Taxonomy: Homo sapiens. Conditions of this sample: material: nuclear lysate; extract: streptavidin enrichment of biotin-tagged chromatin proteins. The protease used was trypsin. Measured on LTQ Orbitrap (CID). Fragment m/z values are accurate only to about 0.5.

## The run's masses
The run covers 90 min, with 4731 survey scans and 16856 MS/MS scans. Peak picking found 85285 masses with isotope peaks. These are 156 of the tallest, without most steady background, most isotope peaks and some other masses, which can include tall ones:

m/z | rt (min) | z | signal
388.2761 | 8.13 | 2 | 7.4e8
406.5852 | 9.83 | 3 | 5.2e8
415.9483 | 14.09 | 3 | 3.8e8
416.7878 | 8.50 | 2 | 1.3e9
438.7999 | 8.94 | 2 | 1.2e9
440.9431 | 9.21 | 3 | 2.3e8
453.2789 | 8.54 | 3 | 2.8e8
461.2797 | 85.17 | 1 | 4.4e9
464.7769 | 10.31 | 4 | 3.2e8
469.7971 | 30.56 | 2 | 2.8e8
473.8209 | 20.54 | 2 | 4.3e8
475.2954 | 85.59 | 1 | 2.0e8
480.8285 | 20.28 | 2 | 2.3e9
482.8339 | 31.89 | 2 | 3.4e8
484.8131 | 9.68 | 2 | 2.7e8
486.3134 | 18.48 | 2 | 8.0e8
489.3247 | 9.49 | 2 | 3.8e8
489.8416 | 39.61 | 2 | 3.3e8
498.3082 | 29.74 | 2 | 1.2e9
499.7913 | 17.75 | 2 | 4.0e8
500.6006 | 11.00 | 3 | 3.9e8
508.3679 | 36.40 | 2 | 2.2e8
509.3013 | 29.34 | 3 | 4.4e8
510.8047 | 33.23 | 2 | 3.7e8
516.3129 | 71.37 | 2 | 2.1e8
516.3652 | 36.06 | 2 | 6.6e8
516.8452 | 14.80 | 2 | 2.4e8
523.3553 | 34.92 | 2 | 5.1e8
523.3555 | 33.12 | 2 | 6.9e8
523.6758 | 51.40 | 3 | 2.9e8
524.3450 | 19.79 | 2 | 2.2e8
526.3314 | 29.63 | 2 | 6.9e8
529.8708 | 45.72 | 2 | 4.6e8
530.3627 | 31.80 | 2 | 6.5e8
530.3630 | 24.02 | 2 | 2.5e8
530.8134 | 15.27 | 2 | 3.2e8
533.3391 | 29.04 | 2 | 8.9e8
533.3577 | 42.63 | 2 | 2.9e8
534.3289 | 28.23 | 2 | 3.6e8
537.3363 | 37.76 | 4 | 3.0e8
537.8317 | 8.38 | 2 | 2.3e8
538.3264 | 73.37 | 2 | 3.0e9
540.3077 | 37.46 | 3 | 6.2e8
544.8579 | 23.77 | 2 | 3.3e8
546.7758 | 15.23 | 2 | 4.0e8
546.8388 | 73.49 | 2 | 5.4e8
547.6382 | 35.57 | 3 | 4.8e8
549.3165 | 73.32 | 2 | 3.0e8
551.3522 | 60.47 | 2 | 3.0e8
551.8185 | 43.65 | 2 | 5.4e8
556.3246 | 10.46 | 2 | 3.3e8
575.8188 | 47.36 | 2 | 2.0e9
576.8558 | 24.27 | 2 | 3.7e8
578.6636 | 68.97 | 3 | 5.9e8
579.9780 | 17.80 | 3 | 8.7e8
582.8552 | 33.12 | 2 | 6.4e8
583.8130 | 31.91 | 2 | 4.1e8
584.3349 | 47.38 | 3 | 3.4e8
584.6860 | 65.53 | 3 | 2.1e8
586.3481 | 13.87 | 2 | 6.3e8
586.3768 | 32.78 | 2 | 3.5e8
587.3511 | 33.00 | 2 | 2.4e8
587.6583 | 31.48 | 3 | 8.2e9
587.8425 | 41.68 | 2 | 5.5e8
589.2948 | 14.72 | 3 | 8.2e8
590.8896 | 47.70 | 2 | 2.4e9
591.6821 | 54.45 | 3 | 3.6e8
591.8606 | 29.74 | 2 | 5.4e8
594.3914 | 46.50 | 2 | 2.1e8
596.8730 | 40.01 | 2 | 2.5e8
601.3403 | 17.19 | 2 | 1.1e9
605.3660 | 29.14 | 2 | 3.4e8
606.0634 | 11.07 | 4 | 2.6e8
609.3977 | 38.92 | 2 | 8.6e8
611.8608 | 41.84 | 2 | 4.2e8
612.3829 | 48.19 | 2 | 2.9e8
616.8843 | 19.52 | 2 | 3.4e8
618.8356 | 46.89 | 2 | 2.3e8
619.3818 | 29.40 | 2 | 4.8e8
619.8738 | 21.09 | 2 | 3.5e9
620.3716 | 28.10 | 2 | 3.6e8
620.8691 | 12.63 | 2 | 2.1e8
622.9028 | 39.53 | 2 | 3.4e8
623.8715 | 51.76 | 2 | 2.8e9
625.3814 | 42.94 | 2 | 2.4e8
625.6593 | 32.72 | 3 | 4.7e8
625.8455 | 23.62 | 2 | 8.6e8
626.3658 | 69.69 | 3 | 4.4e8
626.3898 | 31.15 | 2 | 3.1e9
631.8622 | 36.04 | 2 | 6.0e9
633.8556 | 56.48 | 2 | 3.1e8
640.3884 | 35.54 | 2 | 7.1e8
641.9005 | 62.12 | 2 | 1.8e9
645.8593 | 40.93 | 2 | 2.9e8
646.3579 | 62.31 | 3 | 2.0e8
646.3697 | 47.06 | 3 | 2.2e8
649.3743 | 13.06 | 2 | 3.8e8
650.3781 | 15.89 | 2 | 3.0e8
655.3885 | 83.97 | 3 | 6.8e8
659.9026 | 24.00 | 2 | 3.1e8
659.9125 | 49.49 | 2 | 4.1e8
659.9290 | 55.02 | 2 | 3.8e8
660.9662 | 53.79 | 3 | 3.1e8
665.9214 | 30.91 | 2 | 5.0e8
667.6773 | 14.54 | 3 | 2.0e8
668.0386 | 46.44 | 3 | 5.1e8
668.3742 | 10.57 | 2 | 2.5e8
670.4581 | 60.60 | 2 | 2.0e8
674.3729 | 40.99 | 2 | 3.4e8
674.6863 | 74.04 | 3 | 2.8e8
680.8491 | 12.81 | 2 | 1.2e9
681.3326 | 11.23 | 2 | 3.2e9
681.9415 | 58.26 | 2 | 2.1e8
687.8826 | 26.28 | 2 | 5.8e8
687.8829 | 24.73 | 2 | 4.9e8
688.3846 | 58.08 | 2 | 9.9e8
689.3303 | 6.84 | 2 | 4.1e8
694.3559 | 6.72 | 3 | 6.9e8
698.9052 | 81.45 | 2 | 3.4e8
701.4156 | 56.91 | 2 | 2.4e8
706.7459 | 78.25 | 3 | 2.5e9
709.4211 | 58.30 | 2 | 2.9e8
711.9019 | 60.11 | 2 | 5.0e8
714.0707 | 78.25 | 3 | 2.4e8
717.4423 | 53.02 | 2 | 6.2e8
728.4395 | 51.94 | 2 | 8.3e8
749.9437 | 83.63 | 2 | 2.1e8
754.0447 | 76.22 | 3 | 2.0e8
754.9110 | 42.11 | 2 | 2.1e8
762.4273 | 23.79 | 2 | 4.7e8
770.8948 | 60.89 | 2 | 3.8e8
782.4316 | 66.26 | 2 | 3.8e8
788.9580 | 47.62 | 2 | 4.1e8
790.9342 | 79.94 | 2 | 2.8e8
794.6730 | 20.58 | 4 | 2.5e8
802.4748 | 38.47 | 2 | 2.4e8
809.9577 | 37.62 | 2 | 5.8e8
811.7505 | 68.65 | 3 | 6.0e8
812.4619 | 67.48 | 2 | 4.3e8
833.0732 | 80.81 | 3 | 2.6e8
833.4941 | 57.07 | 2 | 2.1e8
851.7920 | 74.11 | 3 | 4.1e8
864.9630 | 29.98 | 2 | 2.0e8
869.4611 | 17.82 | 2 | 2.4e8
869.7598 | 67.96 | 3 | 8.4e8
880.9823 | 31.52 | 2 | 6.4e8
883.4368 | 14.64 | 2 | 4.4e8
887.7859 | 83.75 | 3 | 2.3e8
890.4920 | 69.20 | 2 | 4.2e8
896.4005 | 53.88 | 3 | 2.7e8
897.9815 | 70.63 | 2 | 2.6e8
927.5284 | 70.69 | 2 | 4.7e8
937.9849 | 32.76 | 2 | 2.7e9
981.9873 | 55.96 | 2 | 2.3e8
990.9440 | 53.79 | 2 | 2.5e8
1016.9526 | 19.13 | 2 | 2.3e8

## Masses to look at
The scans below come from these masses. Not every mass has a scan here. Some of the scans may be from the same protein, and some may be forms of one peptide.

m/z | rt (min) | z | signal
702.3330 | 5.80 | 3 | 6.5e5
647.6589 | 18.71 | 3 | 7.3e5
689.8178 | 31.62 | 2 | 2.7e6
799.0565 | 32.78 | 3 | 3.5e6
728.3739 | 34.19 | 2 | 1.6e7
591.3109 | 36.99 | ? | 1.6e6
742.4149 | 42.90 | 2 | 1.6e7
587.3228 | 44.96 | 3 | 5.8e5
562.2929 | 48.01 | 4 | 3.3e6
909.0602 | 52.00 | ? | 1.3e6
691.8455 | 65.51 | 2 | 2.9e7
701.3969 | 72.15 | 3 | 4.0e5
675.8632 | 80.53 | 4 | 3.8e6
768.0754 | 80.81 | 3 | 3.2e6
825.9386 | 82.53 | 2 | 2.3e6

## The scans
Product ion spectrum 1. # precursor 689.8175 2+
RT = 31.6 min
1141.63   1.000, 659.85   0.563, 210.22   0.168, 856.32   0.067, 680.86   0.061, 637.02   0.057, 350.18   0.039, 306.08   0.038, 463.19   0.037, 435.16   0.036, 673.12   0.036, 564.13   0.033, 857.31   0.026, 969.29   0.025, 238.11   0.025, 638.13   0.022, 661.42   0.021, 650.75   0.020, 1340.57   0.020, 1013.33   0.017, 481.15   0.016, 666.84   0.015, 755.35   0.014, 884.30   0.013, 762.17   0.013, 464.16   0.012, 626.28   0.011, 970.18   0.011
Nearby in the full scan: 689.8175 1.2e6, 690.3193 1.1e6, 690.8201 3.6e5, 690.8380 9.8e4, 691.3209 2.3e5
ID: no peptide assigned

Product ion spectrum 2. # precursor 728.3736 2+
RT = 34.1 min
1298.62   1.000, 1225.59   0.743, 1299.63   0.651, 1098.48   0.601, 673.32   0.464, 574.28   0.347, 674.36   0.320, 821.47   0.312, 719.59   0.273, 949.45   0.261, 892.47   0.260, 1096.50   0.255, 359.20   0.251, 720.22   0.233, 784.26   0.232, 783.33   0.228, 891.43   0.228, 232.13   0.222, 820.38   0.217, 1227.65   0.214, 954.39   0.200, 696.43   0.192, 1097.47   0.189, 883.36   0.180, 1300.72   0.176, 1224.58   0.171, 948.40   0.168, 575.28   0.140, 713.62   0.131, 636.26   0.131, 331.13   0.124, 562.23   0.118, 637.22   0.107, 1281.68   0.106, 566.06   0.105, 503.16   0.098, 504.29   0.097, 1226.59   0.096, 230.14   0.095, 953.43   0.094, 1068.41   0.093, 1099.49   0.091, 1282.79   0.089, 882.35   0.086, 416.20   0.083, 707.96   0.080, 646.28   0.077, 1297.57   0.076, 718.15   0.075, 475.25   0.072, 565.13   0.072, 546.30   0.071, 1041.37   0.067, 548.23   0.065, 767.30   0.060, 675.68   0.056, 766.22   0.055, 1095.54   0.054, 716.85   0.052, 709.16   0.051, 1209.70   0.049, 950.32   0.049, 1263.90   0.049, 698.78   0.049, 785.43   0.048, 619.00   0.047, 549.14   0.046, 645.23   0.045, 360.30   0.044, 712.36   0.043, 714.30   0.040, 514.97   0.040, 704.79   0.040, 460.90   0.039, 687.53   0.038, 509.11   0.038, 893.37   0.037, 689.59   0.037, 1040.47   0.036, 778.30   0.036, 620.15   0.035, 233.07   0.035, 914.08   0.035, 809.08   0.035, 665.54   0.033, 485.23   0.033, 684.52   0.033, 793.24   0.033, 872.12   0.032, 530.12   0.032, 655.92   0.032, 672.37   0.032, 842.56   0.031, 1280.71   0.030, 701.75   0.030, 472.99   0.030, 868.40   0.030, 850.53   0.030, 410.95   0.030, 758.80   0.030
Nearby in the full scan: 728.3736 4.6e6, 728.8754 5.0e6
ID: [TMT6plex]-EGSAVFAGFEGR (near certain)
Identified fragments: 232.13 -> y2 | 331.13 -> a1 | 359.20 -> b1 | 360.30 -> b1 iso1 | 416.20 -> b2 | 475.25 -> a3 | 485.23 -> b3-H2O | 503.16 -> b3 | 546.30 -> a4 | 548.23 -> y5-NH3 | 565.13 -> y5 | 574.28 -> b4 | 575.28 -> b4 iso1 | 636.26 -> y6 | 673.32 -> b5 | 719.59 -> precursor-H2O++ | 766.22 -> y7-NH3 | 783.33 -> y7 | 820.38 -> b6 | 882.35 -> y8 | 891.43 -> b7 | 948.40 -> b8 | 953.43 -> y9 | 1040.47 -> y10 | 1095.54 -> b9 | 1097.47 -> y11 | 1224.58 -> b10 | 1281.68 -> b11 | 1282.79 -> b11 iso1

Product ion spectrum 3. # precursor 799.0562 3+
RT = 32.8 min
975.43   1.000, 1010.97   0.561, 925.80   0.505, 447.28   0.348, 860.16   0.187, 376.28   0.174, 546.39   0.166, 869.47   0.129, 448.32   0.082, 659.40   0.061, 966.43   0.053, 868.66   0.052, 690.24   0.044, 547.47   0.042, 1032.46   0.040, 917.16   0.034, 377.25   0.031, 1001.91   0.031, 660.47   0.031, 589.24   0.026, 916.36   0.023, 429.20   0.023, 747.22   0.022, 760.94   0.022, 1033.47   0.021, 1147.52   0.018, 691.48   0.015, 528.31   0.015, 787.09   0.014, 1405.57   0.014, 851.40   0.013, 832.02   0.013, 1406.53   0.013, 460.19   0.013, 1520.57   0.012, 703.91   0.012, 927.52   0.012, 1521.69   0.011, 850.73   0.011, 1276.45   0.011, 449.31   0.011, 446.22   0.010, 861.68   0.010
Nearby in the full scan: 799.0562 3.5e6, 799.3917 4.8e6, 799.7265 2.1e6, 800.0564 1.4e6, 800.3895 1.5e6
ID: [TMT6plex]-TEETGPGMDEEDSELVAK[TMT6plex] (near certain)
Identified fragments: 376.28 -> y1 | 377.25 -> y1 iso1 | 447.28 -> y2 | 448.32 -> y2 iso1 | 460.19 -> b2 | 546.39 -> y3 | 547.47 -> y3 iso1 | 589.24 -> b3 | 659.40 -> y4 | 660.47 -> y4 iso1 | 690.24 -> b4 | 747.22 -> b5 | 760.94 -> b12++ | 860.16 -> b14-H2O++ or b14-NH3++ | 868.66 -> b14++ | 916.36 -> b15-H2O++ | 925.80 -> b15++ | 975.43 -> b16++ | 1032.46 -> b8 | 1147.52 -> b9 | 1405.57 -> b11 | 1406.53 -> b11 iso1 | 1520.57 -> b12 | 1521.69 -> b12 iso1

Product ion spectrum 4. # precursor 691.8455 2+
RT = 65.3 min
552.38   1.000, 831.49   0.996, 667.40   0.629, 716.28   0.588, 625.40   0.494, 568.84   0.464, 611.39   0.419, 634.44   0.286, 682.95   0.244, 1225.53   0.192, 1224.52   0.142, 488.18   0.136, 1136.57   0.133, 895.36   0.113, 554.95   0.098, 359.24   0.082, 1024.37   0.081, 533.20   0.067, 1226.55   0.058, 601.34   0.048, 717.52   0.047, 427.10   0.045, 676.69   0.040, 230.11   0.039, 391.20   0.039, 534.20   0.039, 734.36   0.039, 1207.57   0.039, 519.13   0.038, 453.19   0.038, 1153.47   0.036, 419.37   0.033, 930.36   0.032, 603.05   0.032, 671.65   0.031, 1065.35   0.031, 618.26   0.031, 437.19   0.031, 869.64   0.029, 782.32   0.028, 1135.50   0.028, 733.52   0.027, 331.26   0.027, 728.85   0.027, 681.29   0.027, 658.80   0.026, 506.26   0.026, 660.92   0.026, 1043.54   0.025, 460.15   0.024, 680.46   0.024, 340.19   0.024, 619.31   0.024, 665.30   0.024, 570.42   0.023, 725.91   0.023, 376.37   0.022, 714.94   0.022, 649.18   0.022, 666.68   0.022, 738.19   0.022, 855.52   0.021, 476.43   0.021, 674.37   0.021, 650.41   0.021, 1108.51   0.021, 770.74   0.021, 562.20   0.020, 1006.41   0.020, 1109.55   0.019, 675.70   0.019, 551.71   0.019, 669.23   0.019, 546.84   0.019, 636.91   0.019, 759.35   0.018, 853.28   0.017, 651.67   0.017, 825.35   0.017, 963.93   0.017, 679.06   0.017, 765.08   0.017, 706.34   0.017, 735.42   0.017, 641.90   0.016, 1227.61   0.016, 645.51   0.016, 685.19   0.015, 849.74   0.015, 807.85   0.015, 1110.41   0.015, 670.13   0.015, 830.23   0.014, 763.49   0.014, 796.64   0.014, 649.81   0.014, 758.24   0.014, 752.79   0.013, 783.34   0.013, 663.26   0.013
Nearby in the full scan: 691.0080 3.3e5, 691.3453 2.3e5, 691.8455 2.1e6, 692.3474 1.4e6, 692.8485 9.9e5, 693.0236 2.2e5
ID: [TMT6plex]-EELDDVIALD with a sodium ion in place of a proton (+21.982 Da); the site is not settled (very likely)
Identified fragments: 331.26 -> a1 | 340.19 -> y3 | 359.24 -> b1 | 453.19 -> y4 | 460.15 -> a2 | 488.18 -> b2 | 552.38 -> y5 | 601.34 -> b3 | 667.40 -> y6 | 682.95 -> precursor-H2O++ | 716.28 -> b4 | 782.32 -> y7 | 783.34 -> y7 iso1 | 831.49 -> b5 | 895.36 -> y8 | 930.36 -> b6 | 1024.37 -> y9 | 1043.54 -> b7

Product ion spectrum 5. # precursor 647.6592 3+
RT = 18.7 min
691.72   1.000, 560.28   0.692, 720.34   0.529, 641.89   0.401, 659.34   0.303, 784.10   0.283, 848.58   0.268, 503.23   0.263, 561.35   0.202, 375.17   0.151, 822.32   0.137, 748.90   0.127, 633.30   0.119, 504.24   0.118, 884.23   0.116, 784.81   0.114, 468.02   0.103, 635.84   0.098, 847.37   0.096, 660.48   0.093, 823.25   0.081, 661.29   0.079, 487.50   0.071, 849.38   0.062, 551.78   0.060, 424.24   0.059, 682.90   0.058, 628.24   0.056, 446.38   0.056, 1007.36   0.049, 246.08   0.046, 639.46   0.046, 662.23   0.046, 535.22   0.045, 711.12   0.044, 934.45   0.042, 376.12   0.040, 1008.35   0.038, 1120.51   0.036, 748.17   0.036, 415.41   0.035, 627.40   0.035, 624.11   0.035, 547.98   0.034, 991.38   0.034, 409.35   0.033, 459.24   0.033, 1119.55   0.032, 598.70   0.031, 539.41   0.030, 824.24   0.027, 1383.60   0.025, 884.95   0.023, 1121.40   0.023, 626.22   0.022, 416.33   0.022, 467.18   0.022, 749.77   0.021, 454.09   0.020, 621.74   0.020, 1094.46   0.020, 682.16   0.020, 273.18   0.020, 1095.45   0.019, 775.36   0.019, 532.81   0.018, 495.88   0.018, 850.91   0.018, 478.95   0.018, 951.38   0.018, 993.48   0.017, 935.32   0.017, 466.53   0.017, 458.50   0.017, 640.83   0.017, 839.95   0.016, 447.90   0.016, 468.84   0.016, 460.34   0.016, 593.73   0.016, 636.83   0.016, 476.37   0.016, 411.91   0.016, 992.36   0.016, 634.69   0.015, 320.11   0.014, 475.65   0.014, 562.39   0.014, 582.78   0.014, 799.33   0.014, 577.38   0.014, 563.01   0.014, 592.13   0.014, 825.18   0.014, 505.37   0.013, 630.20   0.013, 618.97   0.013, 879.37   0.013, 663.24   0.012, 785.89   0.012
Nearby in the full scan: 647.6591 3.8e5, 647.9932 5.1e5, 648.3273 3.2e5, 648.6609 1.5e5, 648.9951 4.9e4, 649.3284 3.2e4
ID: unassigned

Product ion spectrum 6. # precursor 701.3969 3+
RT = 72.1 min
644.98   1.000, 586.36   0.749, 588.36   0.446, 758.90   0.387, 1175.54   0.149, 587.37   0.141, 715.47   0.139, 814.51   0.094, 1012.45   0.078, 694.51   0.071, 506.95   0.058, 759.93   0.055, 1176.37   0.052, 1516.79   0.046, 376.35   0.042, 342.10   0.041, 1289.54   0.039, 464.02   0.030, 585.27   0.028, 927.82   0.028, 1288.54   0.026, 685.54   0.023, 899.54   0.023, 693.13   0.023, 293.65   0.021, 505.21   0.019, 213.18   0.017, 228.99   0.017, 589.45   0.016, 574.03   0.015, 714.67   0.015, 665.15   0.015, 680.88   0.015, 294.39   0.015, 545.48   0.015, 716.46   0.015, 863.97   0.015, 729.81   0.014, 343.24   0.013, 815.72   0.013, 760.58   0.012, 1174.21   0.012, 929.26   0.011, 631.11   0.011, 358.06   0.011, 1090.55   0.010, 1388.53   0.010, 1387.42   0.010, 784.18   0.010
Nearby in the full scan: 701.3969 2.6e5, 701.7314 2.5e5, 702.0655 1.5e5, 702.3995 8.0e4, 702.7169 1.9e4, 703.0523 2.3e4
ID: [TMT6plex]-EVDPNDLYIVEPLK[TMT6plex] (near certain)
Identified fragments: 293.65 -> y3++ | 376.35 -> y1 | 506.95 -> b7++ | 586.36 -> y3 | 587.37 -> y3 iso1 | 588.36 -> b8++ | 644.98 -> b9++ | 685.54 -> b10-H2O++ | 694.51 -> b10++ | 715.47 -> y4 | 716.46 -> y4 iso1 | 758.90 -> b11++ | 814.51 -> y5 | 899.54 -> b6 | 927.82 -> y6 | 1012.45 -> b7 | 1175.54 -> b8 | 1176.37 -> b8 iso1 | 1288.54 -> b9 | 1516.79 -> b11

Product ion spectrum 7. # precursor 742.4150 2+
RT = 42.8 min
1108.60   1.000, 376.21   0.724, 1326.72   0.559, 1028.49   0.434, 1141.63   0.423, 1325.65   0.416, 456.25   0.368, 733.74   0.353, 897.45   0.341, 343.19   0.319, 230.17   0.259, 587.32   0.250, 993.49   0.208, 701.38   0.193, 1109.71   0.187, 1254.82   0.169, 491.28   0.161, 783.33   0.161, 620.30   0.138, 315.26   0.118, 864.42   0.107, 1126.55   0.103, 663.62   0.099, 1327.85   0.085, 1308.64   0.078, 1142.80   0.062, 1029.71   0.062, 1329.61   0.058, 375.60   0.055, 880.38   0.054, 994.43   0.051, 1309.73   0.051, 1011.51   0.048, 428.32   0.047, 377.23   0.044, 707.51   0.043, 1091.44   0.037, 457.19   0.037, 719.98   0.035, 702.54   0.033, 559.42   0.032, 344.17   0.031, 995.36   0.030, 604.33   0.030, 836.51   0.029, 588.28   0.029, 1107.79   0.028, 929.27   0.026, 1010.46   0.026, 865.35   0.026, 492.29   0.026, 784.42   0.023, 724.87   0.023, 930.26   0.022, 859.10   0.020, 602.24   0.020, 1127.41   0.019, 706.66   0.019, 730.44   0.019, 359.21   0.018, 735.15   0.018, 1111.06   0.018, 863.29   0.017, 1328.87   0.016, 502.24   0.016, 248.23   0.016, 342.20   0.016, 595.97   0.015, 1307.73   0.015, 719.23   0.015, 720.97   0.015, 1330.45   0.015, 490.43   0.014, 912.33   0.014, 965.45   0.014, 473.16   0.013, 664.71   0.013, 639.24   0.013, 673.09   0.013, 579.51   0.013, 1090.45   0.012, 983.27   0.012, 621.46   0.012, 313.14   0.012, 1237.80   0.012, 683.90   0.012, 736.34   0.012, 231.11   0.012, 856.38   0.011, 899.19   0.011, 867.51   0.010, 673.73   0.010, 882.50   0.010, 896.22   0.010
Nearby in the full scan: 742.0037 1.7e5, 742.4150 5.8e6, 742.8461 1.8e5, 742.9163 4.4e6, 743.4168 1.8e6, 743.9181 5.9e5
ID: [TMT6plex]-LLMNYEDK[TMT6plex] (near certain)
Identified fragments: 315.26 -> a1 | 343.19 -> b1 | 376.21 -> y1 | 377.23 -> y1 iso1 | 428.32 -> a2 | 456.25 -> b2 | 457.19 -> b2 iso1 | 491.28 -> y2 | 492.29 -> y2 iso1 | 559.42 -> a3 | 587.32 -> b3 | 588.28 -> b3 iso1 | 620.30 -> y3 | 621.46 -> y3 iso1 | 701.38 -> b4 | 702.54 -> b4 iso1 | 733.74 -> precursor-H2O++ | 783.33 -> y4 | 784.42 -> y4 iso1 | 836.51 -> a5 | 864.42 -> b5 | 865.35 -> b5 iso1 | 880.38 -> y5-NH3 | 897.45 -> y5 | 993.49 -> b6 | 994.43 -> b6 iso1 | 1010.46 -> y6-H2O | 1011.51 -> y6-NH3 | 1028.49 -> y6 | 1091.44 -> b7-NH3 | 1108.60 -> b7 | 1109.71 -> b7 iso1 | 1141.63 -> y7 | 1142.80 -> y7 iso1

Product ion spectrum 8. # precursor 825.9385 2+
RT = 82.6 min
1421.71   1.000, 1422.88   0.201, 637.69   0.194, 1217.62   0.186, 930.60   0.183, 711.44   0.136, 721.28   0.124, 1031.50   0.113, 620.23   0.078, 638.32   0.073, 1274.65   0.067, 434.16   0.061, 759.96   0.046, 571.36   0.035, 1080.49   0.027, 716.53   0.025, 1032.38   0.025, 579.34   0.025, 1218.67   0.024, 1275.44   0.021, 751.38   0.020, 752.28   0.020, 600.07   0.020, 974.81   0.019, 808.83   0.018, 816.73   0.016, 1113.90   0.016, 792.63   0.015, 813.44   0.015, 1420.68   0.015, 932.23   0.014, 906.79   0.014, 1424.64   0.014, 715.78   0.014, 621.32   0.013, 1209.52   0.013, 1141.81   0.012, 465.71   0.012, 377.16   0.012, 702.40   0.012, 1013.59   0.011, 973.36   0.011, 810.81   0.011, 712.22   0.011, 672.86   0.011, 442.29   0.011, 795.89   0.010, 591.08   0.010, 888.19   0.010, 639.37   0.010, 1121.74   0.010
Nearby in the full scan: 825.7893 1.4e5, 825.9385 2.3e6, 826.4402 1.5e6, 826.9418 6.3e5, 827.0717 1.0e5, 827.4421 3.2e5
ID: [TMT6plex]-IVEPYVTWGFPN (near certain)
Identified fragments: 377.16 -> y3 | 434.16 -> y4 | 571.36 -> b3 | 620.23 -> y5 | 621.32 -> y5 iso1 | 721.28 -> y6 | 930.60 -> b6 | 1031.50 -> b7 | 1032.38 -> b7 iso1 | 1080.49 -> y9 | 1217.62 -> b8 | 1218.67 -> b8 iso1 | 1274.65 -> b9 | 1421.71 -> b10 | 1422.88 -> b10 iso1

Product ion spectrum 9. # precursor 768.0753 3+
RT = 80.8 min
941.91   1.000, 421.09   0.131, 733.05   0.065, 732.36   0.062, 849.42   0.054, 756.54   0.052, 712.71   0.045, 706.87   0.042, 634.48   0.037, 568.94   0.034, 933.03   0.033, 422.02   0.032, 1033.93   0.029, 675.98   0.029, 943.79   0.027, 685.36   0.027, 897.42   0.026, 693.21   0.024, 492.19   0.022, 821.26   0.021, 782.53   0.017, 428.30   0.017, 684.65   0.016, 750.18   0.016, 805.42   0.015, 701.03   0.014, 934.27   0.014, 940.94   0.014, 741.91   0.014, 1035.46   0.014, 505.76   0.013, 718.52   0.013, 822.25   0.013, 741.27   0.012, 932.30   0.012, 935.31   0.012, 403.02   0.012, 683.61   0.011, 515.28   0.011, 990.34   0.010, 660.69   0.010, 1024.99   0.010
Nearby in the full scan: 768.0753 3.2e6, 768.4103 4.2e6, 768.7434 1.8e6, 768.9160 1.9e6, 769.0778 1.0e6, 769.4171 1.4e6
ID: [TMT6plex]-VVSPGIDLSGLTLQSNAPSSM (very likely)
Identified fragments: 421.09 -> y4 | 422.02 -> y4 iso1 | 492.19 -> y5 | 568.94 -> b10-H2O++ | 634.48 -> b11++ | 675.98 -> b12-H2O++ | 693.21 -> y7 | 732.36 -> b13-H2O++ | 821.26 -> y8 | 822.25 -> y8 iso1 | 897.42 -> b7 | 941.91 -> b17++ | 1035.46 -> y10

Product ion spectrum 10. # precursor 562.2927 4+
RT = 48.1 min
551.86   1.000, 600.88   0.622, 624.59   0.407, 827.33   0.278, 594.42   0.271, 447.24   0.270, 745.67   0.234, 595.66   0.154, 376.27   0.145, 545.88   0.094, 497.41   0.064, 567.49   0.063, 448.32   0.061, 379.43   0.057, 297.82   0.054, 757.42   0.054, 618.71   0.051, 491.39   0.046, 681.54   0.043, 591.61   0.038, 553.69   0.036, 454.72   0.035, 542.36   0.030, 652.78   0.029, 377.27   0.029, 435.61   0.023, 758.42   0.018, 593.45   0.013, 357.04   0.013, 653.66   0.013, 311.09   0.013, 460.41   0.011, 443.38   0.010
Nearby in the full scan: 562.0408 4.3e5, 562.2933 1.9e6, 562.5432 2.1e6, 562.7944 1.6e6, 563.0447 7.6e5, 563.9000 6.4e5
ID: no peptide assigned

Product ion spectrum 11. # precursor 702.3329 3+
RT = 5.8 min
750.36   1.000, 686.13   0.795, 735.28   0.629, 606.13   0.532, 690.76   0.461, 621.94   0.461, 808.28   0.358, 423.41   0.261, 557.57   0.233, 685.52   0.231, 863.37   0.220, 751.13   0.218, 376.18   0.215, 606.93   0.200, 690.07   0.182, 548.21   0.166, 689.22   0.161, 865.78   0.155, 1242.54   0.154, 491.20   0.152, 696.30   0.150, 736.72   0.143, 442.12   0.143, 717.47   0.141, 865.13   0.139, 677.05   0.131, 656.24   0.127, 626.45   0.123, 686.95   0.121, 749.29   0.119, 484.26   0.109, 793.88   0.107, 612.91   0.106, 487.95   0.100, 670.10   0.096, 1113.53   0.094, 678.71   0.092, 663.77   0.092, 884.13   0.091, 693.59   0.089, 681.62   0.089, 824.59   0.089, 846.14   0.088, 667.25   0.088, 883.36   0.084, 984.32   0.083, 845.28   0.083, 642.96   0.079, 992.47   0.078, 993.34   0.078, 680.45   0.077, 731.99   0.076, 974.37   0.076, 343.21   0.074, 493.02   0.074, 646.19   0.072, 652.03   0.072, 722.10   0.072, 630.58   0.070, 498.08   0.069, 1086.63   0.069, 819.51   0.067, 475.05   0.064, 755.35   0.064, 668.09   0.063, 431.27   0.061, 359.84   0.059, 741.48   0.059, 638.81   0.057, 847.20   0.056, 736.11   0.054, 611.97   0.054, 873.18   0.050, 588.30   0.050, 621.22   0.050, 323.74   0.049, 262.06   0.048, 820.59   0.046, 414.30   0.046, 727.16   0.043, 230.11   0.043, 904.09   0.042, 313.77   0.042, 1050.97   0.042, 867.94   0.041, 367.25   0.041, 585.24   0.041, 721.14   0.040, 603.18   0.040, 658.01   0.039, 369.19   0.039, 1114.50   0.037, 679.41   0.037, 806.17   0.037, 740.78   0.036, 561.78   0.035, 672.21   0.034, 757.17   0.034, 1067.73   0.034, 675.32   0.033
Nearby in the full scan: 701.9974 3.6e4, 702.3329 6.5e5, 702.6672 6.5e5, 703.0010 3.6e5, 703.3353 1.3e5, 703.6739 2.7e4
ID: [TMT6plex]-HMQEQTEEQEDDK[TMT6plex] (near certain)
Identified fragments: 367.25 -> b1 | 376.18 -> y1 | 442.12 -> b5++ | 491.20 -> y2 | 548.21 -> b7-H2O++ | 557.57 -> b7++ | 588.30 -> y3-H2O | 606.13 -> y3 | 612.91 -> b8-H2O++ | 621.94 -> b8++ | 686.13 -> b9++ | 696.30 -> precursor-H2O+++ | 735.28 -> y4 | 736.11 -> y4 iso1 | 750.36 -> b10++ | 755.35 -> b4 | 808.28 -> b11++ | 845.28 -> y5-H2O | 863.37 -> y5 | 865.78 -> b12++ | 883.36 -> b5 | 974.37 -> y6-H2O | 984.32 -> b6 | 992.47 -> y6 | 1113.53 -> b7 | 1114.50 -> b7 iso1 | 1242.54 -> b8

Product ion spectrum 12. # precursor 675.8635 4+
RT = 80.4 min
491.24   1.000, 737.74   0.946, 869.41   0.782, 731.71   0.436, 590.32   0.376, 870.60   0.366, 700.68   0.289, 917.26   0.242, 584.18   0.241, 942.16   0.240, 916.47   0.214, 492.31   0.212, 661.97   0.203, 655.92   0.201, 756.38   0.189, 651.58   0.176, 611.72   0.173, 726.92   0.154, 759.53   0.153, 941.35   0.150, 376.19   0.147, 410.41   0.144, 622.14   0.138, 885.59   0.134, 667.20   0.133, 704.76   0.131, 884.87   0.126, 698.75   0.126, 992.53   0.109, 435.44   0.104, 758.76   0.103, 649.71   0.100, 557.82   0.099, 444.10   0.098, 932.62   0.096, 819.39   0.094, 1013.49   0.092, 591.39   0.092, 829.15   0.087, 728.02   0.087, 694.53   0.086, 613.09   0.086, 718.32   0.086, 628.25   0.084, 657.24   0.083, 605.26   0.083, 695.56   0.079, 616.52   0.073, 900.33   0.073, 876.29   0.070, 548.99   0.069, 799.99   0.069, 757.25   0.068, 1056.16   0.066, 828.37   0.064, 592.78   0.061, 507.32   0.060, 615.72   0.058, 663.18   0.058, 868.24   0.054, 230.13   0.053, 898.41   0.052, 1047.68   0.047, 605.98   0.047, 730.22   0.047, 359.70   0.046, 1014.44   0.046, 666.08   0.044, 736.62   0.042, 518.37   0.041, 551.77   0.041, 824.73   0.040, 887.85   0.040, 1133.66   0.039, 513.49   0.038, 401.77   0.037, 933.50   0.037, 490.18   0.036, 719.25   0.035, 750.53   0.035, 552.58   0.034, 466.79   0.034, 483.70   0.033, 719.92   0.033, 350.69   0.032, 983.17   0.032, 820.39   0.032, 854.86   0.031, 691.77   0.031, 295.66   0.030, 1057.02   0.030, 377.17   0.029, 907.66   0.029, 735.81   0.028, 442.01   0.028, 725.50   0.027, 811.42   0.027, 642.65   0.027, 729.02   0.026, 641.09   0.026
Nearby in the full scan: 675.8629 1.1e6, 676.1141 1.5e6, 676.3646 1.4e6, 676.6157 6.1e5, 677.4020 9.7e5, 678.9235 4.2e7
ID: [TMT6plex]-YSEFLPSMQSAQGLITQVDK[TMT6plex] (near certain)
Identified fragments: 376.19 -> y1 | 377.17 -> y1 iso1 | 410.41 -> y5++ | 491.24 -> y2 | 492.31 -> y2 iso1 | 590.32 -> y3 | 591.39 -> y3 iso1 | 651.58 -> y10++ | 718.32 -> y4 | 719.25 -> y4 iso1 | 726.92 -> b11-H2O++ | 735.81 -> b11++ | 756.38 -> b4 | 757.25 -> b4 iso1 | 758.76 -> y12++ | 819.39 -> y5 | 820.39 -> y5 iso1 | 828.37 -> b13++ | 869.41 -> b5 | 870.60 -> b5 iso1 | 884.87 -> b14++ | 916.47 -> y15++ | 932.62 -> y6 or b15-H2O++ | 941.35 -> b15++

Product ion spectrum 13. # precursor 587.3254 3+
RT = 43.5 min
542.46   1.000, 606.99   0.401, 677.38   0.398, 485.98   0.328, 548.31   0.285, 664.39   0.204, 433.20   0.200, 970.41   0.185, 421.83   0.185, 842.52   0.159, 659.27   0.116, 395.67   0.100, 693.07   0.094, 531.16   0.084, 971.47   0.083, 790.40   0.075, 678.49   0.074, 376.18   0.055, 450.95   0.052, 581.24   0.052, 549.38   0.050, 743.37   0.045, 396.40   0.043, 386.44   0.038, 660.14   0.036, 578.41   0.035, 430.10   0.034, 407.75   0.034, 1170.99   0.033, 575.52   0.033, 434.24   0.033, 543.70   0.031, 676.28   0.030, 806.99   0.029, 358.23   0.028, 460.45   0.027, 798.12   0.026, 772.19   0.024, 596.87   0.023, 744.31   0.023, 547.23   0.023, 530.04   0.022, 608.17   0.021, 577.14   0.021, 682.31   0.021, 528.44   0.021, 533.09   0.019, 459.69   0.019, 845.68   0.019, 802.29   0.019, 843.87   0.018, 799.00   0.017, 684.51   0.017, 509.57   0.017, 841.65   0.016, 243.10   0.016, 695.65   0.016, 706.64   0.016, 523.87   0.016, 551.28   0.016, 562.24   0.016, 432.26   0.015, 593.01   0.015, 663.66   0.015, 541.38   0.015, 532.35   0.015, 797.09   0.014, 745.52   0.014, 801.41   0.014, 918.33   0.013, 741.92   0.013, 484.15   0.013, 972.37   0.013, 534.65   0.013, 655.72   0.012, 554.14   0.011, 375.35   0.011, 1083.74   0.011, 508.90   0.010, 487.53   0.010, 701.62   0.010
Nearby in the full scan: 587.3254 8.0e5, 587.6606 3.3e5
ID: [TMT6plex]-MVAPDVQIEDGK[TMT6plex] (near certain)
Identified fragments: 358.23 -> y1-H2O | 376.18 -> y1 | 395.67 -> y5++ | 421.83 -> b6++ | 433.20 -> y2 | 434.24 -> y2 iso1 | 485.98 -> b7++ | 531.16 -> b3 or y3-NH3 | 542.46 -> b8++ | 548.31 -> y3 | 549.38 -> y3 iso1 | 606.99 -> b9++ | 659.27 -> y4-H2O | 660.14 -> y4-H2O iso1 | 664.39 -> b10++ | 677.38 -> y4 | 678.49 -> y4 iso1 | 693.07 -> b11++ | 743.37 -> b5 | 744.31 -> b5 iso1 | 790.40 -> y5 | 842.52 -> b6 | 970.41 -> b7 | 971.47 -> b7 iso1

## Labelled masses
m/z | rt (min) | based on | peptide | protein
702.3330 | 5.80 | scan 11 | [TMT6plex]-HMQEQTEEQEDDK[TMT6plex] | MDN1
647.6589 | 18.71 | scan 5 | unknown | -
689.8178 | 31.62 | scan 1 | unknown | -
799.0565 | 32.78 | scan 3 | [TMT6plex]-TEETGPGMDEEDSELVAK[TMT6plex] | MDN1
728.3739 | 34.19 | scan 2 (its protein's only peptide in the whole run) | [TMT6plex]-EGSAVFAGFEGR | MSL3 (rests on one peptide)
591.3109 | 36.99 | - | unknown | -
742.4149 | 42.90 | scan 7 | [TMT6plex]-LLMNYEDK[TMT6plex] | MDN1
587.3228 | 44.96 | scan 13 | [TMT6plex]-MVAPDVQIEDGK[TMT6plex] | UBA2
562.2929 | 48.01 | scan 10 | unknown | -
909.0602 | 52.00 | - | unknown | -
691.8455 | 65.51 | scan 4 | [TMT6plex]-EELDDVIALD, carrying a sodium ion in place of a proton (+21.982 Da) at an undetermined site | UBA2
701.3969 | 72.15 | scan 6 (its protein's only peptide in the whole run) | [TMT6plex]-EVDPNDLYIVEPLK[TMT6plex] | SUCO (rests on one peptide)
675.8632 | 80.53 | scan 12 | [TMT6plex]-YSEFLPSMQSAQGLITQVDK[TMT6plex] | ZW10
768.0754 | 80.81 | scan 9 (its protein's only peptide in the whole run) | [TMT6plex]-VVSPGIDLSGLTLQSNAPSSM | SMAD4 (rests on one peptide)
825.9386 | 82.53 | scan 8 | [TMT6plex]-IVEPYVTWGFPN | RPL7L1

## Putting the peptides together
- Scans 3, 7 and 11: 3 peptides of Midasin (MDN1, Q9NU22). These scans cover residues 2762-2769, 3848-3860 and 4795-4812 of its 5596 residues.
- Scans 4 and 13: 2 peptides of SUMO-activating enzyme subunit 2 (UBA2, Q9UBT2). These scans cover residues 475-486 and 631-640 of its 640 residues.